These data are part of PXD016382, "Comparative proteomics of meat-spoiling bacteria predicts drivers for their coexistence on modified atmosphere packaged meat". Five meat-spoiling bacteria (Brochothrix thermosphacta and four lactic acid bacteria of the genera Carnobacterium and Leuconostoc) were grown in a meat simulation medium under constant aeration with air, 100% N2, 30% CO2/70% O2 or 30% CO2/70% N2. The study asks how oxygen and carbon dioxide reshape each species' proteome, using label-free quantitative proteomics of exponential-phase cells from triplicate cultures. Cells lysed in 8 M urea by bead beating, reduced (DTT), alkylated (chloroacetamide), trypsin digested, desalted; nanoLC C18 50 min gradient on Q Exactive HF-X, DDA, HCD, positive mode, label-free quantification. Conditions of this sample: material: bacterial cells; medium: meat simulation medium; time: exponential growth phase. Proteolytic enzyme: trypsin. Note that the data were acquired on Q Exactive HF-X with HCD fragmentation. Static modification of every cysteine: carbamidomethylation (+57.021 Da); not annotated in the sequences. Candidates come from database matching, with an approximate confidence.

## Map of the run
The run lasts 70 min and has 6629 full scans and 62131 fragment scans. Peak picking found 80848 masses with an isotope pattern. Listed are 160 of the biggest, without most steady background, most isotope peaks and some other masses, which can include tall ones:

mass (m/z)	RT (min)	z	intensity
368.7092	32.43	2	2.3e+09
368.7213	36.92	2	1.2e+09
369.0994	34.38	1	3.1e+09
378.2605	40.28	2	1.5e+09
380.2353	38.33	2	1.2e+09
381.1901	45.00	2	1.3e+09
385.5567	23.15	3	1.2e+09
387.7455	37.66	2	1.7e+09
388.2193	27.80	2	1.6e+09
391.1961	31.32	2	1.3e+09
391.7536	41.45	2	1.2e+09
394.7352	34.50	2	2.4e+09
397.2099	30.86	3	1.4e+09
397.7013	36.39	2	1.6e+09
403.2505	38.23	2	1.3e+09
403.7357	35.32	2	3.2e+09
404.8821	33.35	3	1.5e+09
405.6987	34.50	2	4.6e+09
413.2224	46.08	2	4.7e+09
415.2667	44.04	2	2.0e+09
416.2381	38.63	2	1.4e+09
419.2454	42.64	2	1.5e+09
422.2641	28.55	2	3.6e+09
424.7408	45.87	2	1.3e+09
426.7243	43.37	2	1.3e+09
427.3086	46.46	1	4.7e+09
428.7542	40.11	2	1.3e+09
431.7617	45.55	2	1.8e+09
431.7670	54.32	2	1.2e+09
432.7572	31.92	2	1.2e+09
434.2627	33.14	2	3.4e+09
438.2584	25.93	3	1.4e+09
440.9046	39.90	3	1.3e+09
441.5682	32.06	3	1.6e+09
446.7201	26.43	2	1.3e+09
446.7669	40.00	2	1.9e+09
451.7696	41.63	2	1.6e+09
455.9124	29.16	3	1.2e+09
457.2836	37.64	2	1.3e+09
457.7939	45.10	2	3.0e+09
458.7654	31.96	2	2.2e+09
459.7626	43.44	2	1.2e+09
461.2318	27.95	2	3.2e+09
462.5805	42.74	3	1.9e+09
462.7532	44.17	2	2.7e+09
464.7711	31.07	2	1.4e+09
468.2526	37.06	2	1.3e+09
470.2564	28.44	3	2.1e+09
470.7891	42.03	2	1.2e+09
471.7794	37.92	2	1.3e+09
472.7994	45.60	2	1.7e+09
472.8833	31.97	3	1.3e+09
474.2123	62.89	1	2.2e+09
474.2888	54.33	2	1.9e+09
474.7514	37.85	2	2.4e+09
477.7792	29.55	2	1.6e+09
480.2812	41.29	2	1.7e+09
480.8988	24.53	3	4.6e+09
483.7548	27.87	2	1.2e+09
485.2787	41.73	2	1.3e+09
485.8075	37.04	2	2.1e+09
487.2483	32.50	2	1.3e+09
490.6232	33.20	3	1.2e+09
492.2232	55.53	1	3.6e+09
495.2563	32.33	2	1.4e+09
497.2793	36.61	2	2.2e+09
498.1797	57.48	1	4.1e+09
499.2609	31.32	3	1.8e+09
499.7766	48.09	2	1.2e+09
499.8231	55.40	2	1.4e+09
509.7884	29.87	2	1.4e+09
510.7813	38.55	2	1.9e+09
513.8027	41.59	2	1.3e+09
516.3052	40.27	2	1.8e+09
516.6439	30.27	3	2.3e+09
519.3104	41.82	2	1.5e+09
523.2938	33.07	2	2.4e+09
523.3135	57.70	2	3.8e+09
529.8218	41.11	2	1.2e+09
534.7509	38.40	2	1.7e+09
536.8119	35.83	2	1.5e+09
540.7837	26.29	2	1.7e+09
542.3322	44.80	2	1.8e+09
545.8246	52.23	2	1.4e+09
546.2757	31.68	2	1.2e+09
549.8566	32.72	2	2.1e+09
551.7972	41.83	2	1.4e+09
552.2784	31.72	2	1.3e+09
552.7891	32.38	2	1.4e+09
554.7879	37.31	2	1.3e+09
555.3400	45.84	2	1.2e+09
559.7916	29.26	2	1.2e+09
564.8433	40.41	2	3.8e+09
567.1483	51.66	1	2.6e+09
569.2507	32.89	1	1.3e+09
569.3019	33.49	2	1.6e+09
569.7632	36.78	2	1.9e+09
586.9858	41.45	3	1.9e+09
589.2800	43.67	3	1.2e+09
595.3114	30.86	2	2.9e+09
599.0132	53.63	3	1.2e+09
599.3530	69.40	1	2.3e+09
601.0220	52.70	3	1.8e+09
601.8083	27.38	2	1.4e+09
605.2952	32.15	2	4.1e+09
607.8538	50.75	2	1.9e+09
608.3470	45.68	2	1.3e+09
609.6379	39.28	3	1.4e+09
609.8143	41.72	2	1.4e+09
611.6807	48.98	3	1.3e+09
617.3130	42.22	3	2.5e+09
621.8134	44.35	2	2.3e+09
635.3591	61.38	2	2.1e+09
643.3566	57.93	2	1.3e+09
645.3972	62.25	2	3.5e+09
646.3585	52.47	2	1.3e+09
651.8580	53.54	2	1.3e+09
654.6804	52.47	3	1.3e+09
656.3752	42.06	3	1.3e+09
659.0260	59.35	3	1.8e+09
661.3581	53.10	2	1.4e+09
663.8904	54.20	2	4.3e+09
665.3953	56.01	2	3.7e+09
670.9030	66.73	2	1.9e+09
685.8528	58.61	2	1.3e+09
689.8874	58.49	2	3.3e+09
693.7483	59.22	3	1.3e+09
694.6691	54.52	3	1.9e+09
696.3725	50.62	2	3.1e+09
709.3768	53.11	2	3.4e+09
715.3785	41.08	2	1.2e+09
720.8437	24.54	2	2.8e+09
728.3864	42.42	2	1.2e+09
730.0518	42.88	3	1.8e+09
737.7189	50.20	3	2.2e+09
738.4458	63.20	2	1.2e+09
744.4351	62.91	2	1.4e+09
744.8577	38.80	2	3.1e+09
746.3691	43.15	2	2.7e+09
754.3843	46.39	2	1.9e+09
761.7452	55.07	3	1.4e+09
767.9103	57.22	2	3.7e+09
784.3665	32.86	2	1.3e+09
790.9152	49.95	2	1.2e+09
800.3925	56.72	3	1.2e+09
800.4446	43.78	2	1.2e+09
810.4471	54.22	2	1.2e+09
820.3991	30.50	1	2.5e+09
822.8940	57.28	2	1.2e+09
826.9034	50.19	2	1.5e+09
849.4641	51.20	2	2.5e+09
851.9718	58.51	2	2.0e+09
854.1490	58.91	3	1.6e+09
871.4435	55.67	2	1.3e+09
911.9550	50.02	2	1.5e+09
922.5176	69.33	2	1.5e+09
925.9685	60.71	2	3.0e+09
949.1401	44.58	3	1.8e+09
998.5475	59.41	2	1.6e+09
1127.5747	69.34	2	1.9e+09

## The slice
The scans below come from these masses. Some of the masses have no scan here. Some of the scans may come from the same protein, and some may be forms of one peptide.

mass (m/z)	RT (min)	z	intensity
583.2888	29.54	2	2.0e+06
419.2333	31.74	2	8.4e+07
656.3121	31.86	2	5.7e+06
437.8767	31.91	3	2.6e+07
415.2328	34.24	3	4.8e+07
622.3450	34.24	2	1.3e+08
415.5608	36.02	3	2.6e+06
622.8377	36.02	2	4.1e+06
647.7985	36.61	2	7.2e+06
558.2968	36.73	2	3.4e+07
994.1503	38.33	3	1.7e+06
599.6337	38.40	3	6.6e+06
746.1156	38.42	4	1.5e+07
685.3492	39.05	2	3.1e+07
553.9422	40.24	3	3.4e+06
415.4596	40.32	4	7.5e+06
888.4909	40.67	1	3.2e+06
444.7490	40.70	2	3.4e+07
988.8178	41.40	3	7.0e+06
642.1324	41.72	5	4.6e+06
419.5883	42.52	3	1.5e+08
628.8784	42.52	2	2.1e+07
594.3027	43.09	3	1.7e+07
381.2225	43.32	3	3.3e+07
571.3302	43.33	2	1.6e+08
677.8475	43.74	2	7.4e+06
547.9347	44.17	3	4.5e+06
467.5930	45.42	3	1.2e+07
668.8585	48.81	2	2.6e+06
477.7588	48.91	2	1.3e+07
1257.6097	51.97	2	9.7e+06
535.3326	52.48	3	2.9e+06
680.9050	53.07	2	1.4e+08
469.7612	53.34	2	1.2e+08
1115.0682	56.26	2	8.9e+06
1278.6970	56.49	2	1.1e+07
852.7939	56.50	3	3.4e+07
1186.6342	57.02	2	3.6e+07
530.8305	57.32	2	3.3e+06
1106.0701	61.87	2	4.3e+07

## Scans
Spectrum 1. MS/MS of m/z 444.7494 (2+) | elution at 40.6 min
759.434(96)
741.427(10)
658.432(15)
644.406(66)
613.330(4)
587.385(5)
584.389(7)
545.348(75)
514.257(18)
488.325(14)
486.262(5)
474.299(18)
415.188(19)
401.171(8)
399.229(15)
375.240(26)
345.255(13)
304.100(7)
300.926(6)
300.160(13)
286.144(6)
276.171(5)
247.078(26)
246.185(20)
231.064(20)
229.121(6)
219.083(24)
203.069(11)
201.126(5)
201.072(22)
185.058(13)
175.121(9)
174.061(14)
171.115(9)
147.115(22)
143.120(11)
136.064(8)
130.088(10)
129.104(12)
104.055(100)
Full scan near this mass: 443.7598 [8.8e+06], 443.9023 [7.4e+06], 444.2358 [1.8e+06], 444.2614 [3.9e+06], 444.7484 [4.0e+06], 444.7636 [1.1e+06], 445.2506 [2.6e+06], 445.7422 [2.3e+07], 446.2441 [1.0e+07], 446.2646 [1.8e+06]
Peptide matches:
- DDLGIVTR (very strong, 99%)
Protein: Bifunctional protein GlmU (glmU, A0AAW9JRB1)
Annotation: 175.121 y1 | 276.171 y2 | 375.240 y3 | 488.325 y4 | 545.348 y5 | 658.432 y6 | 231.064 b2 | 401.171 b4 | 514.257 b5 | 613.330 b6 | 203.069 a2 | 486.262 a5 | 286.144 int DLG | 399.229 int DLGI
Likely interfering peptide: MDGIEVVK, charge 2, m/z 445.74; its peaks: 147.115 y1 | 246.185 y2 | 247.078 b2 | 304.100 b3 | 345.255 y3 | 474.299 y4 | 587.385 y5 | 644.406 y6 | 759.434 y7

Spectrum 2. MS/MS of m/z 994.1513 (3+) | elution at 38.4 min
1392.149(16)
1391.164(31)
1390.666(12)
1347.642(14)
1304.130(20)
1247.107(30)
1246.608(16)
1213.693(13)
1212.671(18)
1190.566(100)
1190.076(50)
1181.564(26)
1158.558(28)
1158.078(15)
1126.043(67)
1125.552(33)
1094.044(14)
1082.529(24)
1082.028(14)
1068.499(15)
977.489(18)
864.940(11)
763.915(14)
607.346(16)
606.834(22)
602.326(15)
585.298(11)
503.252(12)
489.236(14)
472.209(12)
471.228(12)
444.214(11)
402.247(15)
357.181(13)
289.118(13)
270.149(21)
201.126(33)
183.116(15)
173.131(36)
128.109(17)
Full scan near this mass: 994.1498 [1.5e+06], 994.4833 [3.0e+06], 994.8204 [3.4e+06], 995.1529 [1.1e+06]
Peptide matches:
- VTSSNIESSEM[Oxidation]ASDSNIGPYSHLRPASK (strong, 90%)
Protein: Bifunctional protein GlmU (glmU, A0AAW9JRB1)
Annotation: 402.247 y4 | 1212.671 y11 | 606.834 y11++ | 763.915 y14++ | 864.940 y16++ | 1082.028 y20++ | 1125.552 y21++ | 1190.076 y22++ | 1246.608 y23++ | 1390.666 y26++ | 201.126 b2 | 489.236 b5 | 602.326 b6 | 1181.564 y22-NH3++ | 183.116 b2-H2O | 270.149 b3-H2O | 357.181 b4-H2O | 471.228 b5-H2O | 472.209 b5-NH3 | 585.298 b6-NH3 | 173.131 a2 | 289.118 int SSN | 444.214 int SNIE | 1082.529 y20++ 13C | 1247.107 y23++ 13C | 1391.164 y26++ 13C

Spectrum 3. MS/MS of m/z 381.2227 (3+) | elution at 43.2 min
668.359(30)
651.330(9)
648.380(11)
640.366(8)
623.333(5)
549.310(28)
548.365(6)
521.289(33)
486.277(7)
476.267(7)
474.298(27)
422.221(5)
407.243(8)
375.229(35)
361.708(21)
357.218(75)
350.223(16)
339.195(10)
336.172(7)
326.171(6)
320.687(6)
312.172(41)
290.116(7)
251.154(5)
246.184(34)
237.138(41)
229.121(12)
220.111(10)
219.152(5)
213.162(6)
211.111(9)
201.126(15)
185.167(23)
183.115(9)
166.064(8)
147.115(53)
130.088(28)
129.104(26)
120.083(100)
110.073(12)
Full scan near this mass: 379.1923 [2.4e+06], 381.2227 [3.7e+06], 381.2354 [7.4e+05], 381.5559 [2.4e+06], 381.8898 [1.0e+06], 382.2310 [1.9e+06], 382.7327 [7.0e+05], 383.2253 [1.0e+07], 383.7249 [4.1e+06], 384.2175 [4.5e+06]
Peptide matches:
- VHLGNFVEVK (very strong, 99%)
Protein: Bifunctional protein GlmU (glmU, A0AAW9JRB1)
Annotation: 147.115 y1 | 246.184 y2 | 375.229 y3 | 474.298 y4 | 237.138 b2 | 350.223 b3 | 407.243 b4 | 521.289 b5 | 668.359 b6 | 129.104 y1-H2O | 130.088 y1-NH3 | 357.218 y3-H2O | 651.330 b6-NH3 | 326.171 b6-NH3++ | 640.366 a6 | 201.126 int VE-CO | 211.111 int VE-H2O | 229.121 int VE | 251.154 int HL | 422.221 int HLGN | 110.073 imm H | 120.083 imm F

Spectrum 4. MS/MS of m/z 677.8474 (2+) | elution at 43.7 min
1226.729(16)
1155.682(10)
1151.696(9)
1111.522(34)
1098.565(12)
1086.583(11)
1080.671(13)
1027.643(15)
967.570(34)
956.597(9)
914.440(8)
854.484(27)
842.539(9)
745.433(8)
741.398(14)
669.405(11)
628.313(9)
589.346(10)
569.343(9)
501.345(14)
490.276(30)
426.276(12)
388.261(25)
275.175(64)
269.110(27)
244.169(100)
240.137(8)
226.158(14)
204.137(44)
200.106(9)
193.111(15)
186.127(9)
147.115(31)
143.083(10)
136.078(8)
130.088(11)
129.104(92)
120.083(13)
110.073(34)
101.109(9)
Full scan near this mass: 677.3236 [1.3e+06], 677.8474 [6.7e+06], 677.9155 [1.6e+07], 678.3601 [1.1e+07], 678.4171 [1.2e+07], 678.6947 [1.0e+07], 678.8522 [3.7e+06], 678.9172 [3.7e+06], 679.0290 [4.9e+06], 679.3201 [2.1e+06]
Peptide matches:
- HMEN[Deamidated]GVTLLDPK (weak, 55%)
Protein: Bifunctional protein GlmU (glmU, A0AAW9JRB1), if the peptide is right
Annotation: 147.115 y1 | 244.169 y2 | 1086.583 y10 | 269.110 b2 | 1111.522 b10 | 129.104 y1-H2O | 130.088 y1-NH3 | 226.158 y2-H2O | 101.109 imm K | 110.073 imm H

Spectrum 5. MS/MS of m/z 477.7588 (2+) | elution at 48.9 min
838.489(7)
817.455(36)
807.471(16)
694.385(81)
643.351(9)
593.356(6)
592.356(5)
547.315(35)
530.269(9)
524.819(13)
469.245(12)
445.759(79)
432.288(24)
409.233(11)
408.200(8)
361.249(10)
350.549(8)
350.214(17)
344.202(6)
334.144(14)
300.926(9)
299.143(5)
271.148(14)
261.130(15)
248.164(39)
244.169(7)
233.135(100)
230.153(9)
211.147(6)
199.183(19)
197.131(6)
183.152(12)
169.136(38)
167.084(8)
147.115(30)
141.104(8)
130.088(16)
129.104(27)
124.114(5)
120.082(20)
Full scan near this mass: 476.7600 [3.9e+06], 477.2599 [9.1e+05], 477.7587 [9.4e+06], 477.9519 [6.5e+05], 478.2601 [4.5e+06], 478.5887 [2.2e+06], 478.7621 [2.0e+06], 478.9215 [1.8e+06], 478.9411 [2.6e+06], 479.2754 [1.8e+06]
Peptide matches:
- M[Oxidation]LFDALTK (very strong, 99%)
Protein: Bifunctional protein GlmU (glmU, A0AAW9JRB1)
Annotation: 147.115 y1 | 248.164 y2 | 361.249 y3 | 432.288 y4 | 547.315 y5 | 694.385 y6 | 807.471 y7 | 261.130 b2 | 408.200 b3 | 129.104 y1-H2O | 130.088 y1-NH3 | 230.153 y2-H2O | 197.131 b2-CH4SO | 344.202 b3-CH4SO | 530.269 b5-CH4SO | 643.351 b6-CH4SO | 233.135 a2 | 445.759 parent-CH4SO++ | 469.245 parent-NH3++ | 334.144 int FDA | 120.082 imm F

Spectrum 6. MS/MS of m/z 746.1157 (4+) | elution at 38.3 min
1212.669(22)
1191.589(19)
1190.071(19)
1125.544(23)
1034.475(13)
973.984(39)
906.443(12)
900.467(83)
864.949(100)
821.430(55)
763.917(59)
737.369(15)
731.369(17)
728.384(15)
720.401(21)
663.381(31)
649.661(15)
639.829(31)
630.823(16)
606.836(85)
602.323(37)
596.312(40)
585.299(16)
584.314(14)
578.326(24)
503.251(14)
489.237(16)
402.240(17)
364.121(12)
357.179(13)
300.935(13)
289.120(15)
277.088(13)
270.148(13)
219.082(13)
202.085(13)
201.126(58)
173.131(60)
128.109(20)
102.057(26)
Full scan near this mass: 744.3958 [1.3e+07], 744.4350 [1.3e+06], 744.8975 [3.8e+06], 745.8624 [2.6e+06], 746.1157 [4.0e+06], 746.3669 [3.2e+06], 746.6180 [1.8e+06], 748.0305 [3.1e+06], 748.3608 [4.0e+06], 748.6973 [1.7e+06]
Peptide matches:
- VTSSNIESSEM[Oxidation]ASDSNIGPYSHLRPASK picked at isotope +1 (very strong, 99%)
Protein: Bifunctional protein GlmU (glmU, A0AAW9JRB1)
Annotation: 402.240 y4 | 578.326 y10++ | 1212.669 y11 | 606.836 y11++ | 663.381 y12++ | 720.401 y13++ | 763.917 y14++ | 821.430 y15++ | 864.949 y16++ | 900.467 y17++ | 973.984 y18++ | 649.661 y18+++ | 1125.544 y21++ | 1190.071 y22++ | 201.126 b2 | 489.237 b5 | 602.323 b6 | 731.369 b7 | 1034.475 b10 | 270.148 b3-H2O | 357.179 b4-H2O | 584.314 b6-H2O | 585.299 b6-NH3 | 173.131 a2 | 202.085 int SN | 219.082 int M[Oxidation]A | 277.088 int EM[Oxidation] | 289.120 int SSN | 364.121 int SEM[Oxidation] | 102.057 imm E

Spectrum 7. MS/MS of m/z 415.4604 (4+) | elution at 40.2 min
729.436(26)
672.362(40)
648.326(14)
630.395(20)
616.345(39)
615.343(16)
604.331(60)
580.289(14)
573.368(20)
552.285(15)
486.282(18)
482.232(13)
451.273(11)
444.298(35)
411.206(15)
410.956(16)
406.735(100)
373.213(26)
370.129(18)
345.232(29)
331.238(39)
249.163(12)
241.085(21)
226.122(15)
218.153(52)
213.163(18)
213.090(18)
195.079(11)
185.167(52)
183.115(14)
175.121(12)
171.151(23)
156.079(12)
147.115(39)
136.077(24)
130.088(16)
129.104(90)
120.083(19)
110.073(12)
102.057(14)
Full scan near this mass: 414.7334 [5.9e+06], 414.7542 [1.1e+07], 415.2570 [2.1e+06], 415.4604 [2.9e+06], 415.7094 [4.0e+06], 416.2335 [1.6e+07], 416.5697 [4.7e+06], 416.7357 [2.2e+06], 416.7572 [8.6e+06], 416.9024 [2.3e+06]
Peptide matches:
- QENKPDYFDRLPH (weak, 55%)
Protein: Bifunctional protein GlmU (glmU, A0AAW9JRB1), if the peptide is right
Annotation: 156.079 y1 | 580.289 y9++ | 241.085 b2-NH3 | 482.232 b4-H2O | 410.956 parent-H2O++++ | 110.073 imm H | 120.083 imm F | 136.077 imm Y | 411.206 parent-H2O++++ 13C

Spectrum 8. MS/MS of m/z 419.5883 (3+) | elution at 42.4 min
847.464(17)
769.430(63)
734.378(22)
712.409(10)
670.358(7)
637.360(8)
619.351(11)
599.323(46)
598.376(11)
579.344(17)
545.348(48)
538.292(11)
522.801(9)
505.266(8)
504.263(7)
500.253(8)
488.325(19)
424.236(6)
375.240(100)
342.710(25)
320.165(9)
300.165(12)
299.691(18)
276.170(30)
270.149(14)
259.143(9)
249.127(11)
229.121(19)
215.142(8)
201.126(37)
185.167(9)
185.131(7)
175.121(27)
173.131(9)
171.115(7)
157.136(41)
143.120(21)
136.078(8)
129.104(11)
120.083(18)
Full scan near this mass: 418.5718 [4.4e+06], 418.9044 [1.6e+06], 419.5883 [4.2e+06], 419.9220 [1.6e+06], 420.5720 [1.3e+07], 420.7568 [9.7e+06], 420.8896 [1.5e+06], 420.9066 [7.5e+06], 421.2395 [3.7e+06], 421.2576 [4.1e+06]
Relative to scan 1, the neutral mass is about 368.26 Da heavier. Recurring here: that scan's y1, y2, y3, y4 and y5. Moved by the same mass: scan 1's b2 to 599.323 (b5 here), b4 to 769.430 (b7 here).
Peptide matches:
- VLRDDLGIVTR (very strong, 99%)
Protein: Bifunctional protein GlmU (glmU, A0AAW9JRB1)
Annotation: 175.121 y1 | 276.170 y2 | 375.240 y3 | 488.325 y4 | 545.348 y5 | 522.801 y9++ | 579.344 y10++ | 599.323 b5 | 300.165 b5++ | 712.409 b6 | 769.430 b7 | 259.143 y2-NH3 | 185.167 a2 | 143.120 int LG-CO | 171.115 int LG | 173.131 int VT-CO | 201.126 int VT | 229.121 int DL | 500.253 int LRDD

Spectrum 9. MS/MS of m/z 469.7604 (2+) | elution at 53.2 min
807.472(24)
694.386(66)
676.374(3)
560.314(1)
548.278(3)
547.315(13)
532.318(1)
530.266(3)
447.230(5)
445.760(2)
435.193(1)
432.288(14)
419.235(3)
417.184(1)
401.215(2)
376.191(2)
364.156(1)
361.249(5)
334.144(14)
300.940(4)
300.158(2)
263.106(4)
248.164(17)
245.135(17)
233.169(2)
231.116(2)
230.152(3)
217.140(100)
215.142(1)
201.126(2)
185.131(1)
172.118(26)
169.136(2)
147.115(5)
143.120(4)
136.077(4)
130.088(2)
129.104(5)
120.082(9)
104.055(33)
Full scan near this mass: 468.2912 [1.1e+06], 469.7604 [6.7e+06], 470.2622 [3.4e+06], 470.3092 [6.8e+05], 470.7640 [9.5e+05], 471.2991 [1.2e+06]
Compared with scan 5, this peptide measures about 16.00 Da lighter. Shared peaks include scan 5's y1, y2, y3, y4, y5, y6 and y7. Moved by the same mass: that scan's b2 to 245.135.
Peptide matches:
- MLFDALTK (very strong, 99%)
Protein: Bifunctional protein GlmU (glmU, A0AAW9JRB1)
Annotation: 147.115 y1 | 248.164 y2 | 361.249 y3 | 432.288 y4 | 547.315 y5 | 694.386 y6 | 807.472 y7 | 245.135 b2 | 129.104 y1-H2O | 130.088 y1-NH3 | 230.152 y2-H2O | 676.374 y6-H2O | 217.140 a2 | 185.131 int AL | 215.142 int LT | 263.106 int FD | 300.158 int DAL | 334.144 int FDA | 376.191 int LFD | 447.230 int LFDA | 104.055 imm M | 120.082 imm F

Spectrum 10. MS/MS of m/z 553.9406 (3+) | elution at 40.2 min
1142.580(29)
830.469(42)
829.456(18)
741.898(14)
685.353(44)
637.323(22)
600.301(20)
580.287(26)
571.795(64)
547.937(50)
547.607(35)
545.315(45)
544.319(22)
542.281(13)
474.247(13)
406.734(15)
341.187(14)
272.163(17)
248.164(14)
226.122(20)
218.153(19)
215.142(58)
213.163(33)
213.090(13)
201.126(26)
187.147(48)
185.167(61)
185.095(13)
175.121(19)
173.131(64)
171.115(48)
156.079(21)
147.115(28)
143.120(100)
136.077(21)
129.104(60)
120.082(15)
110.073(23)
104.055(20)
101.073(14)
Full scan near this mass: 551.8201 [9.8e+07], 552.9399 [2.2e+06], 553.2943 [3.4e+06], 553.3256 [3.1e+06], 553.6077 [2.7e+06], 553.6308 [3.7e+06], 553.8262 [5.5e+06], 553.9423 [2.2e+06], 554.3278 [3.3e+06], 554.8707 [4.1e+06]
Peptide matches: unassigned

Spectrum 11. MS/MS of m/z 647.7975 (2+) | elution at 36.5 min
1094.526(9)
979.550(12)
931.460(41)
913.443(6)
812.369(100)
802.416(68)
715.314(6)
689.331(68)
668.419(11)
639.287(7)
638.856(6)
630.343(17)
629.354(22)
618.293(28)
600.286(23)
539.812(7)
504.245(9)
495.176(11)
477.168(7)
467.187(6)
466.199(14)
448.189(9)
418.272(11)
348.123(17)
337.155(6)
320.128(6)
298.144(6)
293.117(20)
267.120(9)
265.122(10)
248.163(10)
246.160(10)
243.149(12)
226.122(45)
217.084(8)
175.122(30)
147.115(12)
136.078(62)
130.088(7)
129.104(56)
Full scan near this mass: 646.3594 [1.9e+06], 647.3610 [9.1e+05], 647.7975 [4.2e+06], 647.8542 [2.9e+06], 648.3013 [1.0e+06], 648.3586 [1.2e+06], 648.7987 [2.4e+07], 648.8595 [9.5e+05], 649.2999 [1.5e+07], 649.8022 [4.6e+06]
Peptide matches:
- [Gln->pyro-Glu]-QENKPDYFDR (strong, 90%)
Protein: Bifunctional protein GlmU (glmU, A0AAW9JRB1)
Annotation: 175.122 y1 | 600.286 y4 | 715.314 y5 | 812.369 y6 | 466.199 b4-NH3 | 639.287 parent-NH3++ | 504.245 int KPDY | 136.078 imm Y

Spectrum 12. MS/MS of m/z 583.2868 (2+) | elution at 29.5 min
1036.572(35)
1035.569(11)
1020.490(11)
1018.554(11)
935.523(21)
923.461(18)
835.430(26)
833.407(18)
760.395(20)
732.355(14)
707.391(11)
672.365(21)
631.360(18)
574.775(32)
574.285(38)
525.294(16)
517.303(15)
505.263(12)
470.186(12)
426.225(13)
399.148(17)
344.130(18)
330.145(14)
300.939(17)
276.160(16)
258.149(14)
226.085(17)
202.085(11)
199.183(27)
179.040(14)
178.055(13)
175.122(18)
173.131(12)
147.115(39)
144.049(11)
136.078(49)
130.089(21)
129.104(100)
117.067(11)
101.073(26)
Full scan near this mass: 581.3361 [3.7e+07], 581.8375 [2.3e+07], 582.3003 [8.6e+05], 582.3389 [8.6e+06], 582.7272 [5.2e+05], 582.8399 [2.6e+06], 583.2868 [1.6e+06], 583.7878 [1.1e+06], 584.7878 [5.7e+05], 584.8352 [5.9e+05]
Peptide matches:
- QNYENLQEK (very strong, 99%)
Protein: Uncharacterized protein (RAK27_03225, A0AAW9JZ93)
Annotation: 147.115 y1 | 276.160 y2 | 517.303 y4 | 760.395 y6 | 923.461 y7 | 129.104 y1-H2O | 130.089 y1-NH3 | 258.149 y2-H2O | 226.085 b2-NH3 | 101.073 a1 | 574.285 parent-H2O++ | 574.775 parent-NH3++ | 136.078 imm Y

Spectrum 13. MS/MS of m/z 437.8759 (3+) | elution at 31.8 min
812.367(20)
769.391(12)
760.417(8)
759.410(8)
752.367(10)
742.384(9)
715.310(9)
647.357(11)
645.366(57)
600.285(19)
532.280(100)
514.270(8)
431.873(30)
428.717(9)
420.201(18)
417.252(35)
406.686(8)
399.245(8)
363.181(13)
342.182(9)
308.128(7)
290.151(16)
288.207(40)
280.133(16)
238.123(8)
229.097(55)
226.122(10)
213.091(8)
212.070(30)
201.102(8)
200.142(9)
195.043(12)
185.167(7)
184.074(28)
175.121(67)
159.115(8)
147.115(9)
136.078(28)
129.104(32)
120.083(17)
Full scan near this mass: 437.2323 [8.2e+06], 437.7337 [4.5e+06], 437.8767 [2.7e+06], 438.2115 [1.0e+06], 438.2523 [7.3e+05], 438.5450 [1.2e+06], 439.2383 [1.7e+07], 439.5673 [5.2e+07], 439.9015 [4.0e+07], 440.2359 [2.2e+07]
Relative to scan 11, the neutral mass is about 17.03 Da heavier. The peaks in common include that scan's y1, y4, y5 and y6.
Peptide matches:
- QENKPDYFDR (very strong, 99%)
Protein: Bifunctional protein GlmU (glmU, A0AAW9JRB1)
Annotation: 175.121 y1 | 290.151 y2 | 600.285 y4 | 715.310 y5 | 812.367 y6 | 406.686 y6++ | 431.873 parent-H2O+++ | 120.083 imm F | 136.078 imm Y

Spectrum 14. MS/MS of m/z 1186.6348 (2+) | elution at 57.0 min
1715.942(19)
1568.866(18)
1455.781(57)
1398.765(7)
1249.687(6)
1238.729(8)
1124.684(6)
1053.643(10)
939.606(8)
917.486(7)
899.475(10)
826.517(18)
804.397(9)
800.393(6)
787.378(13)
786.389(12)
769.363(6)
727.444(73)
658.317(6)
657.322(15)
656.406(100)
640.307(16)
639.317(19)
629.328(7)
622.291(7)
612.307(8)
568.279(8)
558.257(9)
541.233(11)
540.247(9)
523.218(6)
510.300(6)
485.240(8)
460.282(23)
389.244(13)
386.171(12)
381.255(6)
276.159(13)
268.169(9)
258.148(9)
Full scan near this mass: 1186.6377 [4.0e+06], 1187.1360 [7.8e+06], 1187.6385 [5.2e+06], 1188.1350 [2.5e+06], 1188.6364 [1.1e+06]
Peptide matches:
- ATVGDNVFIGCNANLVAPVAIEK (very strong, 99%)
Protein: Bifunctional protein GlmU (glmU, A0AAW9JRB1)
Annotation: 276.159 y2 | 389.244 y3 | 460.282 y4 | 656.406 y6 | 727.444 y7 | 826.517 y8 | 939.606 y9 | 1053.643 y10 | 1124.684 y11 | 1238.729 y12 | 1398.765 y13 | 1455.781 y14 | 1568.866 y15 | 1715.942 y16 | 558.257 b6 | 657.322 b7 | 804.397 b8 | 917.486 b9 | 258.148 y2-H2O | 540.247 b6-H2O | 541.233 b6-NH3 | 639.317 b7-H2O | 640.307 b7-NH3 | 786.389 b8-H2O | 787.378 b8-NH3 | 899.475 b9-H2O | 268.169 int VAP | 381.255 int LVAP | 386.171 int VGDN | 510.300 int PVAIE

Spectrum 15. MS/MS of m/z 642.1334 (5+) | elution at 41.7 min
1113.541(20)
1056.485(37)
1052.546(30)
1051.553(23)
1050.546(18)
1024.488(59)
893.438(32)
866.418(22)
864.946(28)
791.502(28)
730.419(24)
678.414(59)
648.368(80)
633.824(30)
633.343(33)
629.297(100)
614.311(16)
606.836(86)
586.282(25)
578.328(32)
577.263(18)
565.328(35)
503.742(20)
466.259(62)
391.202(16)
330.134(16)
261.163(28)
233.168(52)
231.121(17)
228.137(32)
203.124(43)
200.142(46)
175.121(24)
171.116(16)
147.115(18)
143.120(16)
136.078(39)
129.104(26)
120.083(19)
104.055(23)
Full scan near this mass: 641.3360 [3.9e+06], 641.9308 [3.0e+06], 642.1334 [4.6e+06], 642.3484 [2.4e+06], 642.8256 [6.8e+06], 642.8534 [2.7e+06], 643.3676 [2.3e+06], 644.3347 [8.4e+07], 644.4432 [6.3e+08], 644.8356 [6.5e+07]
Peptide matches:
- IKVTSSNIESSEMASDSNIGPYSHLRPASK picked at isotope +1 (weak, 60%)
Protein: Bifunctional protein GlmU (glmU, A0AAW9JRB1), if the peptide is right
Annotation: 147.115 y1 | 578.328 y10++ | 606.836 y11++ | 864.946 y16++ | 730.419 b7 | 129.104 y1-H2O | 104.055 imm M | 136.078 imm Y

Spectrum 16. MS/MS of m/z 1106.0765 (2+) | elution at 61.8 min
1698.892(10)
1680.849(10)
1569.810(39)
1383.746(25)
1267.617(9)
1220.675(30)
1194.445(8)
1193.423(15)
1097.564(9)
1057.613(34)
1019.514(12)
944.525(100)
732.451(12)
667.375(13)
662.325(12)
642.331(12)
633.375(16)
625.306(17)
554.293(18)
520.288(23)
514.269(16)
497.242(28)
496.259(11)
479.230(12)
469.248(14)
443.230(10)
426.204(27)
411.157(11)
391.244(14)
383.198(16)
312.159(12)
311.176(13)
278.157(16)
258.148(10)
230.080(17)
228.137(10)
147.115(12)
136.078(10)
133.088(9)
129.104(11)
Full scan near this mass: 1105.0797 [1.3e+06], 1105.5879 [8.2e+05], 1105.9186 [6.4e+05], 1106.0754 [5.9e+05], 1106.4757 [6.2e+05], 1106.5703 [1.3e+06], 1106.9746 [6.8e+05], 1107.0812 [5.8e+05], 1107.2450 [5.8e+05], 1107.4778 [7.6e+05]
Peptide matches:
- VGTANAQGEYYLPDVIEIMK (strong, 90%)
Protein: Bifunctional protein GlmU (glmU, A0AAW9JRB1)
Annotation: 147.115 y1 | 278.157 y2 | 391.244 y3 | 520.288 y4 | 633.375 y5 | 732.451 y6 | 944.525 y8 | 1057.613 y9 | 1220.675 y10 | 1383.746 y11 | 1569.810 y13 | 258.148 b3 | 443.230 b5 | 514.269 b6 | 642.331 b7 | 1267.617 b12 | 1680.849 y14-NH3 | 1019.514 y18-NH3++ | 311.176 b4-H2O | 426.204 b5-NH3 | 496.259 b6-H2O | 497.242 b6-NH3 | 625.306 b7-NH3 | 129.104 a2 | 1097.564 parent-NH3++ | 312.159 int PDV | 554.293 int PDVIE | 667.375 int PDVIEI | 136.078 imm Y

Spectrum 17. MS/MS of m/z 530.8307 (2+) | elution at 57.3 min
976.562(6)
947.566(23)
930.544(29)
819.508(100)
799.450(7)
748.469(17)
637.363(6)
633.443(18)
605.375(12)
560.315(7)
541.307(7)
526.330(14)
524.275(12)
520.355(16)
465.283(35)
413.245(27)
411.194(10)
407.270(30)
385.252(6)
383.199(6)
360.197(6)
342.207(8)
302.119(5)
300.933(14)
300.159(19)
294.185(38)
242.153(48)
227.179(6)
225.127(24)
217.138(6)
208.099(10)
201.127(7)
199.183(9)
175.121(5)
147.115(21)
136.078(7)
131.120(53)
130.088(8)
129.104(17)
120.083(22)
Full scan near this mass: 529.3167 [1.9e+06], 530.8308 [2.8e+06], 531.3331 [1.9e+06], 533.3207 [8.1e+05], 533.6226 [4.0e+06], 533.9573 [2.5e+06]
Peptide matches:
- IQADLLLFK (very strong, 99%)
Protein: Uracil-DNA glycosylase (RAK27_17760, A0AAW9JUI1)
Annotation: 147.115 y1 | 294.185 y2 | 407.270 y3 | 520.355 y4 | 633.443 y5 | 748.469 y6 | 819.508 y7 | 947.566 y8 | 242.153 b2 | 541.307 b5 | 129.104 y1-H2O | 130.088 y1-NH3 | 930.544 y8-NH3 | 465.283 y8-H2O++ | 225.127 b2-NH3 | 411.194 b4-NH3 | 524.275 b5-NH3 | 637.363 b6-NH3 | 199.183 int LL-CO | 227.179 int LL | 300.159 int ADL | 342.207 int DLL | 413.245 int ADLL | 120.083 imm F

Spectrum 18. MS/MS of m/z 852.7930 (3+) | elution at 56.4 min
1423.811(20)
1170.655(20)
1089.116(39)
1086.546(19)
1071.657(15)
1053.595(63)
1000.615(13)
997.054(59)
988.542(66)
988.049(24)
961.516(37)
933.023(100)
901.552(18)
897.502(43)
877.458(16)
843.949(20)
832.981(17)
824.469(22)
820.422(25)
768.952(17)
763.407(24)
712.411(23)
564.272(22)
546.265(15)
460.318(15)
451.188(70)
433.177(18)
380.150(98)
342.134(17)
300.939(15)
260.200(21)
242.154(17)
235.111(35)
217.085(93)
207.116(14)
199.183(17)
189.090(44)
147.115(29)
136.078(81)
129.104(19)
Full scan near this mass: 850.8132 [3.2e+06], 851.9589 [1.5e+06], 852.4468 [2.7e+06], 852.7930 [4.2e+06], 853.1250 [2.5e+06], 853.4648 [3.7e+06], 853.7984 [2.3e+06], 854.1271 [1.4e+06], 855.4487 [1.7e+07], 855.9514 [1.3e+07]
Peptide matches:
- SEYALQAEQLGTGHAVLQAESLLK (very strong, 99%)
Protein: Bifunctional protein GlmU (glmU, A0AAW9JRB1)
Annotation: 147.115 y1 | 260.200 y2 | 460.318 y4 | 901.552 y8 | 1000.615 y9 | 1071.657 y10 | 1423.811 y14 | 712.411 y14++ | 768.952 y15++ | 832.981 y16++ | 897.502 y17++ | 933.023 y18++ | 997.054 y19++ | 1053.595 y20++ | 1089.116 y21++ | 1170.655 y22++ | 217.085 b2 | 380.150 b3 | 451.188 b4 | 564.272 b5 | 129.104 y1-H2O | 824.469 y16-NH3++ | 988.049 y19-H2O++ | 988.542 y19-NH3++ | 433.177 b4-H2O | 546.265 b5-H2O | 189.090 a2 | 207.116 int YA-CO | 235.111 int YA | 242.154 int LQ | 136.078 imm Y

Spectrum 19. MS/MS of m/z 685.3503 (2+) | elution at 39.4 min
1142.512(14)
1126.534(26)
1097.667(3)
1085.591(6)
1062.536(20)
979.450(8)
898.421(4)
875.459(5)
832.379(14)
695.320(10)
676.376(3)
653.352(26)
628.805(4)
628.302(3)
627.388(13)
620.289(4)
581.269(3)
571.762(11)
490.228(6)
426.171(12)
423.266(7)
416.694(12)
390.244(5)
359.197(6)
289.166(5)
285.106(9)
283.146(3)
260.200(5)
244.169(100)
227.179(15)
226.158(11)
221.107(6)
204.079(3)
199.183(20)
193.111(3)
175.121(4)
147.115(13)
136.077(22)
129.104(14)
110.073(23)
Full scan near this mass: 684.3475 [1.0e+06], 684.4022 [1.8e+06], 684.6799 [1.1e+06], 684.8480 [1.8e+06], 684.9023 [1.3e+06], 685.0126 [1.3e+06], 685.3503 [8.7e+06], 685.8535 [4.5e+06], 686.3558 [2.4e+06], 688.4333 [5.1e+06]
Peptide matches:
- IIYFHNYENR picked at isotope +1 (strong, 90%)
Protein: Choloylglycine hydrolase family protein (RAK27_09090, A0AAW9K201)
Annotation: 175.121 y1 | 289.166 y2 | 581.269 y4 | 695.320 y5 | 832.379 y6 | 416.694 y6++ | 979.450 y7 | 490.228 y7++ | 1142.512 y8 | 571.762 y8++ | 628.302 y9++ | 227.179 b2 | 390.244 b3 | 199.183 a2 | 110.073 imm H | 136.077 imm Y | 628.805 y9++ 13C

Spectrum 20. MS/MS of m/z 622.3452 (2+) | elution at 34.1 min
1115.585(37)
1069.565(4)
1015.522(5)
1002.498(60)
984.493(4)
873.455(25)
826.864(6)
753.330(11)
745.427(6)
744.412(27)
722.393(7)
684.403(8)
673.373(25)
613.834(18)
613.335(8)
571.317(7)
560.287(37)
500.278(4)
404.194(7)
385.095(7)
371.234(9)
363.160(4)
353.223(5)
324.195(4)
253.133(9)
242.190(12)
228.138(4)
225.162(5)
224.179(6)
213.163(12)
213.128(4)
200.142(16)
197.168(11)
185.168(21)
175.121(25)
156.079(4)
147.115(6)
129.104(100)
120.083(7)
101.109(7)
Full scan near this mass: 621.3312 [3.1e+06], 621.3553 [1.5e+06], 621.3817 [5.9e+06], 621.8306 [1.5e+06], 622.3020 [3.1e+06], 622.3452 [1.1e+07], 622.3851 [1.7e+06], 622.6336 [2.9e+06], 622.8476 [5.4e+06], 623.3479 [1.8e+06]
Peptide matches:
- KLEEALGVNDR (very strong, 99%)
Protein: Bifunctional protein GlmU (glmU, A0AAW9JRB1)
Annotation: 175.121 y1 | 404.194 y3 | 560.287 y5 | 673.373 y6 | 744.412 y7 | 873.455 y8 | 1002.498 y9 | 1115.585 y10 | 242.190 b2 | 371.234 b3 | 500.278 b4 | 571.317 b5 | 684.403 b6 | 1069.565 b10 | 984.493 y9-H2O | 224.179 b2-H2O | 225.162 b2-NH3 | 353.223 b3-H2O | 101.109 a1 | 613.335 parent-H2O++ | 613.834 parent-NH3++

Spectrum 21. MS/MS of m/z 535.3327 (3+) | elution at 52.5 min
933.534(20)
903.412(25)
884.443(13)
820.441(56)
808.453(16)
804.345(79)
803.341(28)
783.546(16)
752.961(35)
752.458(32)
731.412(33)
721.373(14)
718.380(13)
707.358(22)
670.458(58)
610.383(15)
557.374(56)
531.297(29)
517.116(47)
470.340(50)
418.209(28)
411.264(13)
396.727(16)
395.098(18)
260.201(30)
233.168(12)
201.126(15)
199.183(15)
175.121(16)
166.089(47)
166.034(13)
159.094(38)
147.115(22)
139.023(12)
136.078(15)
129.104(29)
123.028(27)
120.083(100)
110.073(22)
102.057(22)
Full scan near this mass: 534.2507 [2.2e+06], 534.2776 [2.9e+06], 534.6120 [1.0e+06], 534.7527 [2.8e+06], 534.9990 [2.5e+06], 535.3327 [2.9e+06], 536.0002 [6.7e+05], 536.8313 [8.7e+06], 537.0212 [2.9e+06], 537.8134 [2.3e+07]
Peptide matches:
- VGQVHGELIISPILK picked at isotope +1 (very strong, 99%)
Protein: Uracil-DNA glycosylase (RAK27_17760, A0AAW9JUI1)
Annotation: 147.115 y1 | 260.201 y2 | 470.340 y4 | 557.374 y5 | 670.458 y6 | 783.546 y7 | 610.383 y11++ | 752.458 y14++ | 707.358 b7 | 820.441 b8 | 933.534 b9 | 129.104 a2 | 411.264 int IISP | 102.057 imm E | 110.073 imm H | 752.961 y14++ 13C

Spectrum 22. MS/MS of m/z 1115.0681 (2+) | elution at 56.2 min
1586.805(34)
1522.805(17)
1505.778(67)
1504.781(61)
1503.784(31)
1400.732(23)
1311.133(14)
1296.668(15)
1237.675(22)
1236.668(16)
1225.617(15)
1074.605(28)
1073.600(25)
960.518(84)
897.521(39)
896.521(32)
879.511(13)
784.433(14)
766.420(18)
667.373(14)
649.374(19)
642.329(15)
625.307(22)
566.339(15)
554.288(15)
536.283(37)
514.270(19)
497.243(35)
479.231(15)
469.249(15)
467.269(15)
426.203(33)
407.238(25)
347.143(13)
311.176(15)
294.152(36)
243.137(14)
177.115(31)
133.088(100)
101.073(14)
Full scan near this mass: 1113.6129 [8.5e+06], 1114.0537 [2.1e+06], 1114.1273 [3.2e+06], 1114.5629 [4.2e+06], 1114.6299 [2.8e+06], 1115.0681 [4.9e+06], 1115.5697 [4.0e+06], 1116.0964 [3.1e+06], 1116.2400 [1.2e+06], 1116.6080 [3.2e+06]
Peptide matches:
- VGTANAQGEYYLPDVIEIM[Oxidation]K picked at isotope +2 (strong, 90%)
Protein: Bifunctional protein GlmU (glmU, A0AAW9JRB1)
Annotation: 294.152 y2 | 407.238 y3 | 536.283 y4 | 649.374 y5 | 960.518 y8 | 1073.600 y9 | 1236.668 y10 | 514.270 b6 | 642.329 b7 | 896.521 y8-CH4SO | 311.176 b4-H2O | 426.203 b5-NH3 | 497.243 b6-NH3 | 625.307 b7-NH3 | 554.288 int PDVIE | 667.373 int PDVIEI | 101.073 imm Q | 897.521 y8-CH4SO 13C | 1074.605 y9 13C | 1237.675 y10 13C

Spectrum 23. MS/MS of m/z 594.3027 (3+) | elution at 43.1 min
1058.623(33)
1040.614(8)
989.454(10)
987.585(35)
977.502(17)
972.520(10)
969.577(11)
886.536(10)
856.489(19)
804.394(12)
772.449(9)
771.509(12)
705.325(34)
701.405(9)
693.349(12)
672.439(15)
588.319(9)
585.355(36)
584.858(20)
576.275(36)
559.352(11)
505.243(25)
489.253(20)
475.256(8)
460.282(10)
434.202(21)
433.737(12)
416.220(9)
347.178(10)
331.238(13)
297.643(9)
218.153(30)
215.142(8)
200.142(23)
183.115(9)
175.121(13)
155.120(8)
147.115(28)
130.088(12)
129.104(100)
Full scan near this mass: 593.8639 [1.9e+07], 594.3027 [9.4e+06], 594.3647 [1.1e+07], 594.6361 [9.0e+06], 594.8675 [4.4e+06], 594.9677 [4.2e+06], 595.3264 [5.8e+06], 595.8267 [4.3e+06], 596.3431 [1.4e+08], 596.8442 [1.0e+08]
Peptide matches:
- PMVEHVVGQVEAAGSDR (very strong, 99%)
Protein: Bifunctional protein GlmU (glmU, A0AAW9JRB1)
Annotation: 175.121 y1 | 434.202 y4 | 505.243 y5 | 705.325 y7 | 804.394 y8 | 297.643 b5++ | 693.349 b6 | 347.178 b6++ | 977.502 b9 | 489.253 b9++ | 416.220 b8-H2O++

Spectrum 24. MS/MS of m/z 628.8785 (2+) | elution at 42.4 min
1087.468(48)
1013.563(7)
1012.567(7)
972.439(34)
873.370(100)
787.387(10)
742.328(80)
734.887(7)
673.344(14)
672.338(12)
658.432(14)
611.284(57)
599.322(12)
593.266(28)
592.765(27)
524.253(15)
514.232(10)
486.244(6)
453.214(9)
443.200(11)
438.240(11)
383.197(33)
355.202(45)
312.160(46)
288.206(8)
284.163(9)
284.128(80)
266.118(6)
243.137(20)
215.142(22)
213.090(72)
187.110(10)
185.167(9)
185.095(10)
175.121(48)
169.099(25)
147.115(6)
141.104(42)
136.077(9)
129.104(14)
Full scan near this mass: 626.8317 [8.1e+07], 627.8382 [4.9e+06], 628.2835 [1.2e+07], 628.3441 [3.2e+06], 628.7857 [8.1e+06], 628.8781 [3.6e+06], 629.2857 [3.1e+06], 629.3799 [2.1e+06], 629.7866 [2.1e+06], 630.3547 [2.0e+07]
Against scan 1, this peptide measures about 368.26 Da heavier. Shared peaks include scan 1's y1 and y6. Moved by the same mass: that scan's b2 to 599.322 (b5 here).
Peptide matches:
- VLRDDLGIVTR (weak, 60%)
Protein: Bifunctional protein GlmU (glmU, A0AAW9JRB1), if the peptide is right
Annotation: 175.121 y1 | 658.432 y6 | 599.322 b5 | 185.167 a2

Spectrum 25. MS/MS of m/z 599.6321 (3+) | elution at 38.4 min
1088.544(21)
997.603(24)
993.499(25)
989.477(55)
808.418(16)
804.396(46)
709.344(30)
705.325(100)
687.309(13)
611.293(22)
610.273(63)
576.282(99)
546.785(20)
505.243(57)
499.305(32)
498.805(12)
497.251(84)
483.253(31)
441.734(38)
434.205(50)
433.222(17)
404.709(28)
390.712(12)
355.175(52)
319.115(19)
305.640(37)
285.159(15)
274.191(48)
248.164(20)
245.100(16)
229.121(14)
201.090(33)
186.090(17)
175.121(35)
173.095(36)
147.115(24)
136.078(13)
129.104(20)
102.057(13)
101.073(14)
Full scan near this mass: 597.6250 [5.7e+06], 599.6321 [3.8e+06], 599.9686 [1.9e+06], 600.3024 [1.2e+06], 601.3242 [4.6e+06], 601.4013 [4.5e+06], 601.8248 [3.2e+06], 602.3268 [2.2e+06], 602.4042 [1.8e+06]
Against scan 23, the neutral mass is about 15.99 Da heavier. Recurring here: scan 23's y1, y4, y5, y7 and y8. Shifted by that mass, divided by the ion's charge: that scan's b5++ to 305.640, b6 to 709.344, b6++ to 355.175, b9 to 993.499, b9++ to 497.251.
Peptide matches:
- PM[Oxidation]VEHVVGQVEAAGSDR (very strong, 98%)
Protein: Bifunctional protein GlmU (glmU, A0AAW9JRB1)
Annotation: 175.121 y1 | 434.205 y4 | 505.243 y5 | 576.282 y6 | 705.325 y7 | 804.396 y8 | 989.477 y10 | 1088.544 y11 | 245.100 b2 | 610.273 b5 | 305.640 b5++ | 709.344 b6 | 355.175 b6++ | 808.418 b7 | 404.709 b7++ | 433.222 b8++ | 993.499 b9 | 497.251 b9++ | 546.785 b10++ | 687.309 y7-H2O | 173.095 int EA-CO | 186.090 int GQ | 201.090 int EA | 229.121 int VE | 285.159 int VGQ | 101.073 imm Q | 102.057 imm E

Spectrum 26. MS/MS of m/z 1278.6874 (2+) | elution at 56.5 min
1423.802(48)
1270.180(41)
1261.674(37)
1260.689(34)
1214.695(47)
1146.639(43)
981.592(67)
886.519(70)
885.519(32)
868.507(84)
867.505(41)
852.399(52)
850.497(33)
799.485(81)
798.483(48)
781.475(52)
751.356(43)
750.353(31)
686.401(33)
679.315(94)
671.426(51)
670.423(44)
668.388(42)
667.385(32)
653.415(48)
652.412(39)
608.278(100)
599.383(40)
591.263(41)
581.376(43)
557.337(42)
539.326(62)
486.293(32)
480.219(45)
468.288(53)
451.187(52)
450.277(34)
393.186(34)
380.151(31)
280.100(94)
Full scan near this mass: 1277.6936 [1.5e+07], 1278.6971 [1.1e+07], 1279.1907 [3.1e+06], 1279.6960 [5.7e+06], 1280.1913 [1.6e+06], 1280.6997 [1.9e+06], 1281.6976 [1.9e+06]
The same neutral mass as scan 18, in a different charge state and at about the same time. Recurring here: that scan's b3, b4 and y14.
Peptide matches:
- SEYALQAEQLGTGHAVLQAESLLK (weak, 60%)
Protein: Bifunctional protein GlmU (glmU, A0AAW9JRB1), if the peptide is right
Annotation: 1423.802 y14 | 380.151 b3 | 451.187 b4 | 1270.180 parent-NH3++

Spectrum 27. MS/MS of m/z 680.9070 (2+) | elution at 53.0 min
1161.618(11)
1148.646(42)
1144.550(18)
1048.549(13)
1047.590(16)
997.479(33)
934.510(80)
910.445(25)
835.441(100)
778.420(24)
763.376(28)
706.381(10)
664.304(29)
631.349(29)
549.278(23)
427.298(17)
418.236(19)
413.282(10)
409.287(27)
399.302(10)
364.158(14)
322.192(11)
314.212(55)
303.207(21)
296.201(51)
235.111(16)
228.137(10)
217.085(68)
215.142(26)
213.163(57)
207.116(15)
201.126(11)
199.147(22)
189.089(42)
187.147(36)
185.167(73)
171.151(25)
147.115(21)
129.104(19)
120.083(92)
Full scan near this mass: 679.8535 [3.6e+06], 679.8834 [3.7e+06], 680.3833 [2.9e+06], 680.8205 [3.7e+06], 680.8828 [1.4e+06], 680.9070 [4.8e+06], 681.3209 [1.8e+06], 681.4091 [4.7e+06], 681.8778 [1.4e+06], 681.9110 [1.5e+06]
Peptide matches:
- IVTIVGFGAEQVK (very strong, 99%)
Protein: Bifunctional protein GlmU (glmU, A0AAW9JRB1)
Annotation: 147.115 y1 | 631.349 y6 | 778.420 y7 | 835.441 y8 | 934.510 y9 | 1047.590 y10 | 1148.646 y11 | 213.163 b2 | 314.212 b3 | 427.298 b4 | 129.104 y1-H2O | 296.201 b3-H2O | 409.287 b4-H2O | 185.167 a2 | 399.302 a4 | 187.147 int TI-CO | 201.126 int VT | 215.142 int TI | 228.137 int QV | 413.282 int VTIV | 120.083 imm F

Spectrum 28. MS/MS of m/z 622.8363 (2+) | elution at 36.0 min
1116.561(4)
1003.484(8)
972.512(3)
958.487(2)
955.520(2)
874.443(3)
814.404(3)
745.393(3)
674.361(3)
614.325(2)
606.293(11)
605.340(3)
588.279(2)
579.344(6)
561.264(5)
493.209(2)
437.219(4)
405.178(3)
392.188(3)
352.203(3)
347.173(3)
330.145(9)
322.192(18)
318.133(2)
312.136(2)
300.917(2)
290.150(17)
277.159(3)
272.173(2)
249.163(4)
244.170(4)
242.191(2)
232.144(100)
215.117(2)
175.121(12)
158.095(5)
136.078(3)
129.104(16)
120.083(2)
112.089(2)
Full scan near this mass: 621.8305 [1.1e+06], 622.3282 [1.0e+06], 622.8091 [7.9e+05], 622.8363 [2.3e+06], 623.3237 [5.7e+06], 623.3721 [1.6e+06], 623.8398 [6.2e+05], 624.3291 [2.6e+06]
Against scan 20, the neutral mass is about 0.98 Da heavier. The peaks in common include that scan's b2 and y1. Moved by the same mass: scan 20's y3 to 405.178, y5 to 561.264, y6 to 674.361, y7 to 745.393, y8 to 874.443.
Peptide matches:
- KLEEALGVN[Deamidated]DR (very strong, 99%)
Protein: Bifunctional protein GlmU (glmU, A0AAW9JRB1)
Annotation: 175.121 y1 | 290.150 y2 | 405.178 y3 | 561.264 y5 | 674.361 y6 | 745.393 y7 | 874.443 y8 | 1003.484 y9 | 1116.561 y10 | 242.191 b2 | 955.520 b9 | 158.095 y1-NH3 | 277.159 b5-H2O++ | 614.325 parent-NH3++ | 112.089 imm R-NH3

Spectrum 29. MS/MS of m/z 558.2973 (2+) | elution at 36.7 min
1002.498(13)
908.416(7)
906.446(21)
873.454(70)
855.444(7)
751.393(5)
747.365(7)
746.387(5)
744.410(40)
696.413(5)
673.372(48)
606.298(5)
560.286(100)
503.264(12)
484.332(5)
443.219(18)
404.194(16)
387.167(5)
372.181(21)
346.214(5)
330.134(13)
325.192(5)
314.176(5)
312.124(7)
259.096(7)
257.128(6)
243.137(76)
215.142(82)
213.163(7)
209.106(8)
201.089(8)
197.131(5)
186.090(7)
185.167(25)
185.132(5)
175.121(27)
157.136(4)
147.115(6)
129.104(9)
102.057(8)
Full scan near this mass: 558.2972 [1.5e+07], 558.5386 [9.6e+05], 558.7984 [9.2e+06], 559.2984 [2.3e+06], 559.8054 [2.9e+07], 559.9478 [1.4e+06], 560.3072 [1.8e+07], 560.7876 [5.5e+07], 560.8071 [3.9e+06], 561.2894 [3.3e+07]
Relative to scan 20, the neutral mass is about 128.10 Da lighter. Shared peaks include that scan's y1, y3, y5, y6, y7, y8 and y9. Shifted by that mass: that scan's b3 to 243.137 (b2 here), b4 to 372.181 (b3 here), b5 to 443.219 (b4 here).
Peptide matches:
- LEEALGVNDR (very strong, 99%)
Protein: Bifunctional protein GlmU (glmU, A0AAW9JRB1)
Annotation: 175.121 y1 | 404.194 y3 | 503.264 y4 | 560.286 y5 | 673.372 y6 | 744.410 y7 | 873.454 y8 | 1002.498 y9 | 243.137 b2 | 372.181 b3 | 443.219 b4 | 387.167 y3-NH3 | 855.444 y8-H2O | 215.142 a2 | 157.136 int AL-CO | 185.132 int AL | 201.089 int EA | 259.096 int EE | 312.124 int EEA-H2O | 314.176 int EAL | 330.134 int EEA | 102.057 imm E

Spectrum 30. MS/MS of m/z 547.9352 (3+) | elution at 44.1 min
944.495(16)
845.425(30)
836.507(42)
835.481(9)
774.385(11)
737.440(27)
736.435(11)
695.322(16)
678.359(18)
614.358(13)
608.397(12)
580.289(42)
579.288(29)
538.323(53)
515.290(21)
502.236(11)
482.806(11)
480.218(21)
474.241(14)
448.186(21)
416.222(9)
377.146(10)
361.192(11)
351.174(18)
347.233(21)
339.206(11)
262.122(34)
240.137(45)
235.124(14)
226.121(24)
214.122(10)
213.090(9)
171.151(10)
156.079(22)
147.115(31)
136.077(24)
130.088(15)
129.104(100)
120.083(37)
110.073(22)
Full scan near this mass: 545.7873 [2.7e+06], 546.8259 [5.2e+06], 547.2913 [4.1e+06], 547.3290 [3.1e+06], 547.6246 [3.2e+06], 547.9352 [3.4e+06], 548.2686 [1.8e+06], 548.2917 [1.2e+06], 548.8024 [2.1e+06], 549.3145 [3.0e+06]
Peptide matches:
- [Gln->pyro-Glu]-QENKPDYFDRLPH (strong, 90%)
Protein: Bifunctional protein GlmU (glmU, A0AAW9JRB1)
Annotation: 156.079 y1 | 474.241 y7++ | 580.289 y9++ | 695.322 b11++ | 213.090 a2 | 110.073 imm H | 120.083 imm F | 136.077 imm Y

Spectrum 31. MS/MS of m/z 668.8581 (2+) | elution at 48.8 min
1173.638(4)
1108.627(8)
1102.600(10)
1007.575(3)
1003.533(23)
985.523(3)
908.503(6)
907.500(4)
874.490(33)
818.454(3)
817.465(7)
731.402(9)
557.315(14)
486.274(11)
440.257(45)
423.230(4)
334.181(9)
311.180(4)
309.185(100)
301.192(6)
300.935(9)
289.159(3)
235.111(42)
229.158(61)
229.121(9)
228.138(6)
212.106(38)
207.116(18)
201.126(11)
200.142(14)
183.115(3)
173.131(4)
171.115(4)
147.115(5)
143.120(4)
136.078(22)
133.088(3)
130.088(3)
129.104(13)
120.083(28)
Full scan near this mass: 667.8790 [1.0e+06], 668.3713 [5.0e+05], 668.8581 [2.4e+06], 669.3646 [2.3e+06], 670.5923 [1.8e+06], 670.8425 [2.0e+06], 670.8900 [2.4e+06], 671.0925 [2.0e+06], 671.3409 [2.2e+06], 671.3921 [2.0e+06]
Peptide matches:
- YAVEGFLAGQGPK (very strong, 99%)
Protein: Uracil-DNA glycosylase (RAK27_17760, A0AAW9JUI1)
Annotation: 147.115 y1 | 301.192 y3 | 486.274 y5 | 557.315 y6 | 817.465 y8 | 874.490 y9 | 1003.533 y10 | 1102.600 y11 | 1173.638 y12 | 235.111 b2 | 334.181 b3 | 129.104 y1-H2O | 130.088 y1-NH3 | 985.523 y10-H2O | 207.116 a2 | 120.083 imm F | 136.078 imm Y

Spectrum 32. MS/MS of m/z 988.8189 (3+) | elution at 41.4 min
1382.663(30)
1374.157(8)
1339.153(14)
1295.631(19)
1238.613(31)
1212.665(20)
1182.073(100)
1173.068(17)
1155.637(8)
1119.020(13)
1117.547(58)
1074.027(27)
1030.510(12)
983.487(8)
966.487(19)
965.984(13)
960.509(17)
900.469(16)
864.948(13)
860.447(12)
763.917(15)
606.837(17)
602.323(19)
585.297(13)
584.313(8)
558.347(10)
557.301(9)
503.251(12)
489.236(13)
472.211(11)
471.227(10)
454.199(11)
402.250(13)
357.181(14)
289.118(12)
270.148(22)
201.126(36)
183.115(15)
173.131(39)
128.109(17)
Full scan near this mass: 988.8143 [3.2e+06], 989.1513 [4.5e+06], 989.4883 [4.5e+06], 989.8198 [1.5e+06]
Relative to scan 2, this peptide measures about 16.00 Da lighter. The peaks in common include scan 2's b2, b5, b6, y11, y11++, y14++ and y16++. Moved by the same mass, divided by the ion's charge: scan 2's y20++ to 1074.027, y21++ to 1117.547, y22++ to 1182.073, y23++ to 1238.613, y26++ to 1382.663.
Peptide matches:
- VTSSNIESSEMASDSNIGPYSHLRPASK (very strong, 99%)
Protein: Bifunctional protein GlmU (glmU, A0AAW9JRB1)
Annotation: 558.347 y5 | 1155.637 y10 | 1212.665 y11 | 606.837 y11++ | 763.917 y14++ | 864.948 y16++ | 900.469 y17++ | 965.984 y18++ | 1030.510 y19++ | 1074.027 y20++ | 1117.547 y21++ | 1182.073 y22++ | 1238.613 y23++ | 1295.631 y24++ | 1339.153 y25++ | 1382.663 y26++ | 201.126 b2 | 489.236 b5 | 602.323 b6 | 1173.068 y22-H2O++ | 1374.157 y26-NH3++ | 183.115 b2-H2O | 270.148 b3-H2O | 357.181 b4-H2O | 471.227 b5-H2O | 472.211 b5-NH3 | 584.313 b6-H2O | 585.297 b6-NH3 | 173.131 a2 | 289.118 int SSN | 966.487 y18++ 13C

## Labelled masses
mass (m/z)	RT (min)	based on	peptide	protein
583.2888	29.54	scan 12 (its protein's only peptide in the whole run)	QNYENLQEK	Uncharacterized protein (A0AAW9JZ93) (rests on one peptide)
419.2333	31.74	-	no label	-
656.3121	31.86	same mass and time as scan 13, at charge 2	QENKPDYFDR	glmU
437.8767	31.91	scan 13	QENKPDYFDR	glmU
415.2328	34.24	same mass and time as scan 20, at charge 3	KLEEALGVNDR	glmU
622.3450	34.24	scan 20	KLEEALGVNDR	glmU
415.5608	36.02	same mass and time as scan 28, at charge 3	KLEEALGVN[Deamidated]DR	glmU
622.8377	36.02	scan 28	KLEEALGVN[Deamidated]DR	glmU
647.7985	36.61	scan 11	[Gln->pyro-Glu]-QENKPDYFDR	glmU
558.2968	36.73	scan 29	LEEALGVNDR	glmU
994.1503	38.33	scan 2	VTSSNIESSEM[Oxidation]ASDSNIGPYSHLRPASK	glmU
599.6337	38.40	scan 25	PM[Oxidation]VEHVVGQVEAAGSDR	glmU
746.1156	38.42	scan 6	VTSSNIESSEM[Oxidation]ASDSNIGPYSHLRPASK picked at isotope +1	glmU
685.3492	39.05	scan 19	IIYFHNYENR picked at isotope +1	Choloylglycine hydrolase family protein (A0AAW9K201)
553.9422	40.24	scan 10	no label	-
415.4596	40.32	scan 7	QENKPDYFDRLPH (uncertain)	glmU, if the peptide is right
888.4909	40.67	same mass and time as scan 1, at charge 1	DDLGIVTR	glmU
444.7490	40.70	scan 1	DDLGIVTR	glmU
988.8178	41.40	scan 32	VTSSNIESSEMASDSNIGPYSHLRPASK	glmU
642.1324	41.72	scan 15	IKVTSSNIESSEMASDSNIGPYSHLRPASK picked at isotope +1 (uncertain)	glmU, if the peptide is right
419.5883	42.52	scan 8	VLRDDLGIVTR	glmU
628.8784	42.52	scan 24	VLRDDLGIVTR (uncertain)	glmU, if the peptide is right
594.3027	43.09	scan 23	PMVEHVVGQVEAAGSDR	glmU
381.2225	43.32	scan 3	VHLGNFVEVK	glmU
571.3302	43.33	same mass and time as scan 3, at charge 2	VHLGNFVEVK	glmU
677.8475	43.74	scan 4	HMEN[Deamidated]GVTLLDPK (uncertain)	glmU, if the peptide is right
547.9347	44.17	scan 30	[Gln->pyro-Glu]-QENKPDYFDRLPH	glmU
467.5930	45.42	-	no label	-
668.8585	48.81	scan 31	YAVEGFLAGQGPK	Uracil-DNA glycosylase (A0AAW9JUI1)
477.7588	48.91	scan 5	M[Oxidation]LFDALTK	glmU
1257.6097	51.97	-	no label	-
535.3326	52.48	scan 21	VGQVHGELIISPILK picked at isotope +1	Uracil-DNA glycosylase (A0AAW9JUI1)
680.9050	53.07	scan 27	IVTIVGFGAEQVK	glmU
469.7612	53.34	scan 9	MLFDALTK	glmU
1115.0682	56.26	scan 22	VGTANAQGEYYLPDVIEIM[Oxidation]K picked at isotope +2	glmU
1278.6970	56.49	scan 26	SEYALQAEQLGTGHAVLQAESLLK (uncertain)	glmU, if the peptide is right
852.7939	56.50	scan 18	SEYALQAEQLGTGHAVLQAESLLK	glmU
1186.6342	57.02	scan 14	ATVGDNVFIGCNANLVAPVAIEK	glmU
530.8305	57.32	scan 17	IQADLLLFK	Uracil-DNA glycosylase (A0AAW9JUI1)
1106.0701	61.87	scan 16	VGTANAQGEYYLPDVIEIMK	glmU

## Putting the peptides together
- Scans 1, 2, 3, 5, 6, 8, 9, 11, 13, 14, 16, 18, 20, 22, 23, 25, 27, 28, 29, 30 and 32: 14 peptides of Bifunctional protein GlmU (glmU, A0AAW9JRB1). These scans cover residues 32-61, 68-91, 142-152, 180-207, 220-230, 310-337, 342-351, 395-417 and 443-455 of its 455 residues. Scans 4, 7, 15, 24 and 26 may belong here too.
- Scans 17, 21 and 31: 3 peptides of Uracil-DNA glycosylase (RAK27_17760, A0AAW9JUI1). These scans cover residues 12-24, 144-158 and 195-203 of its 212 residues.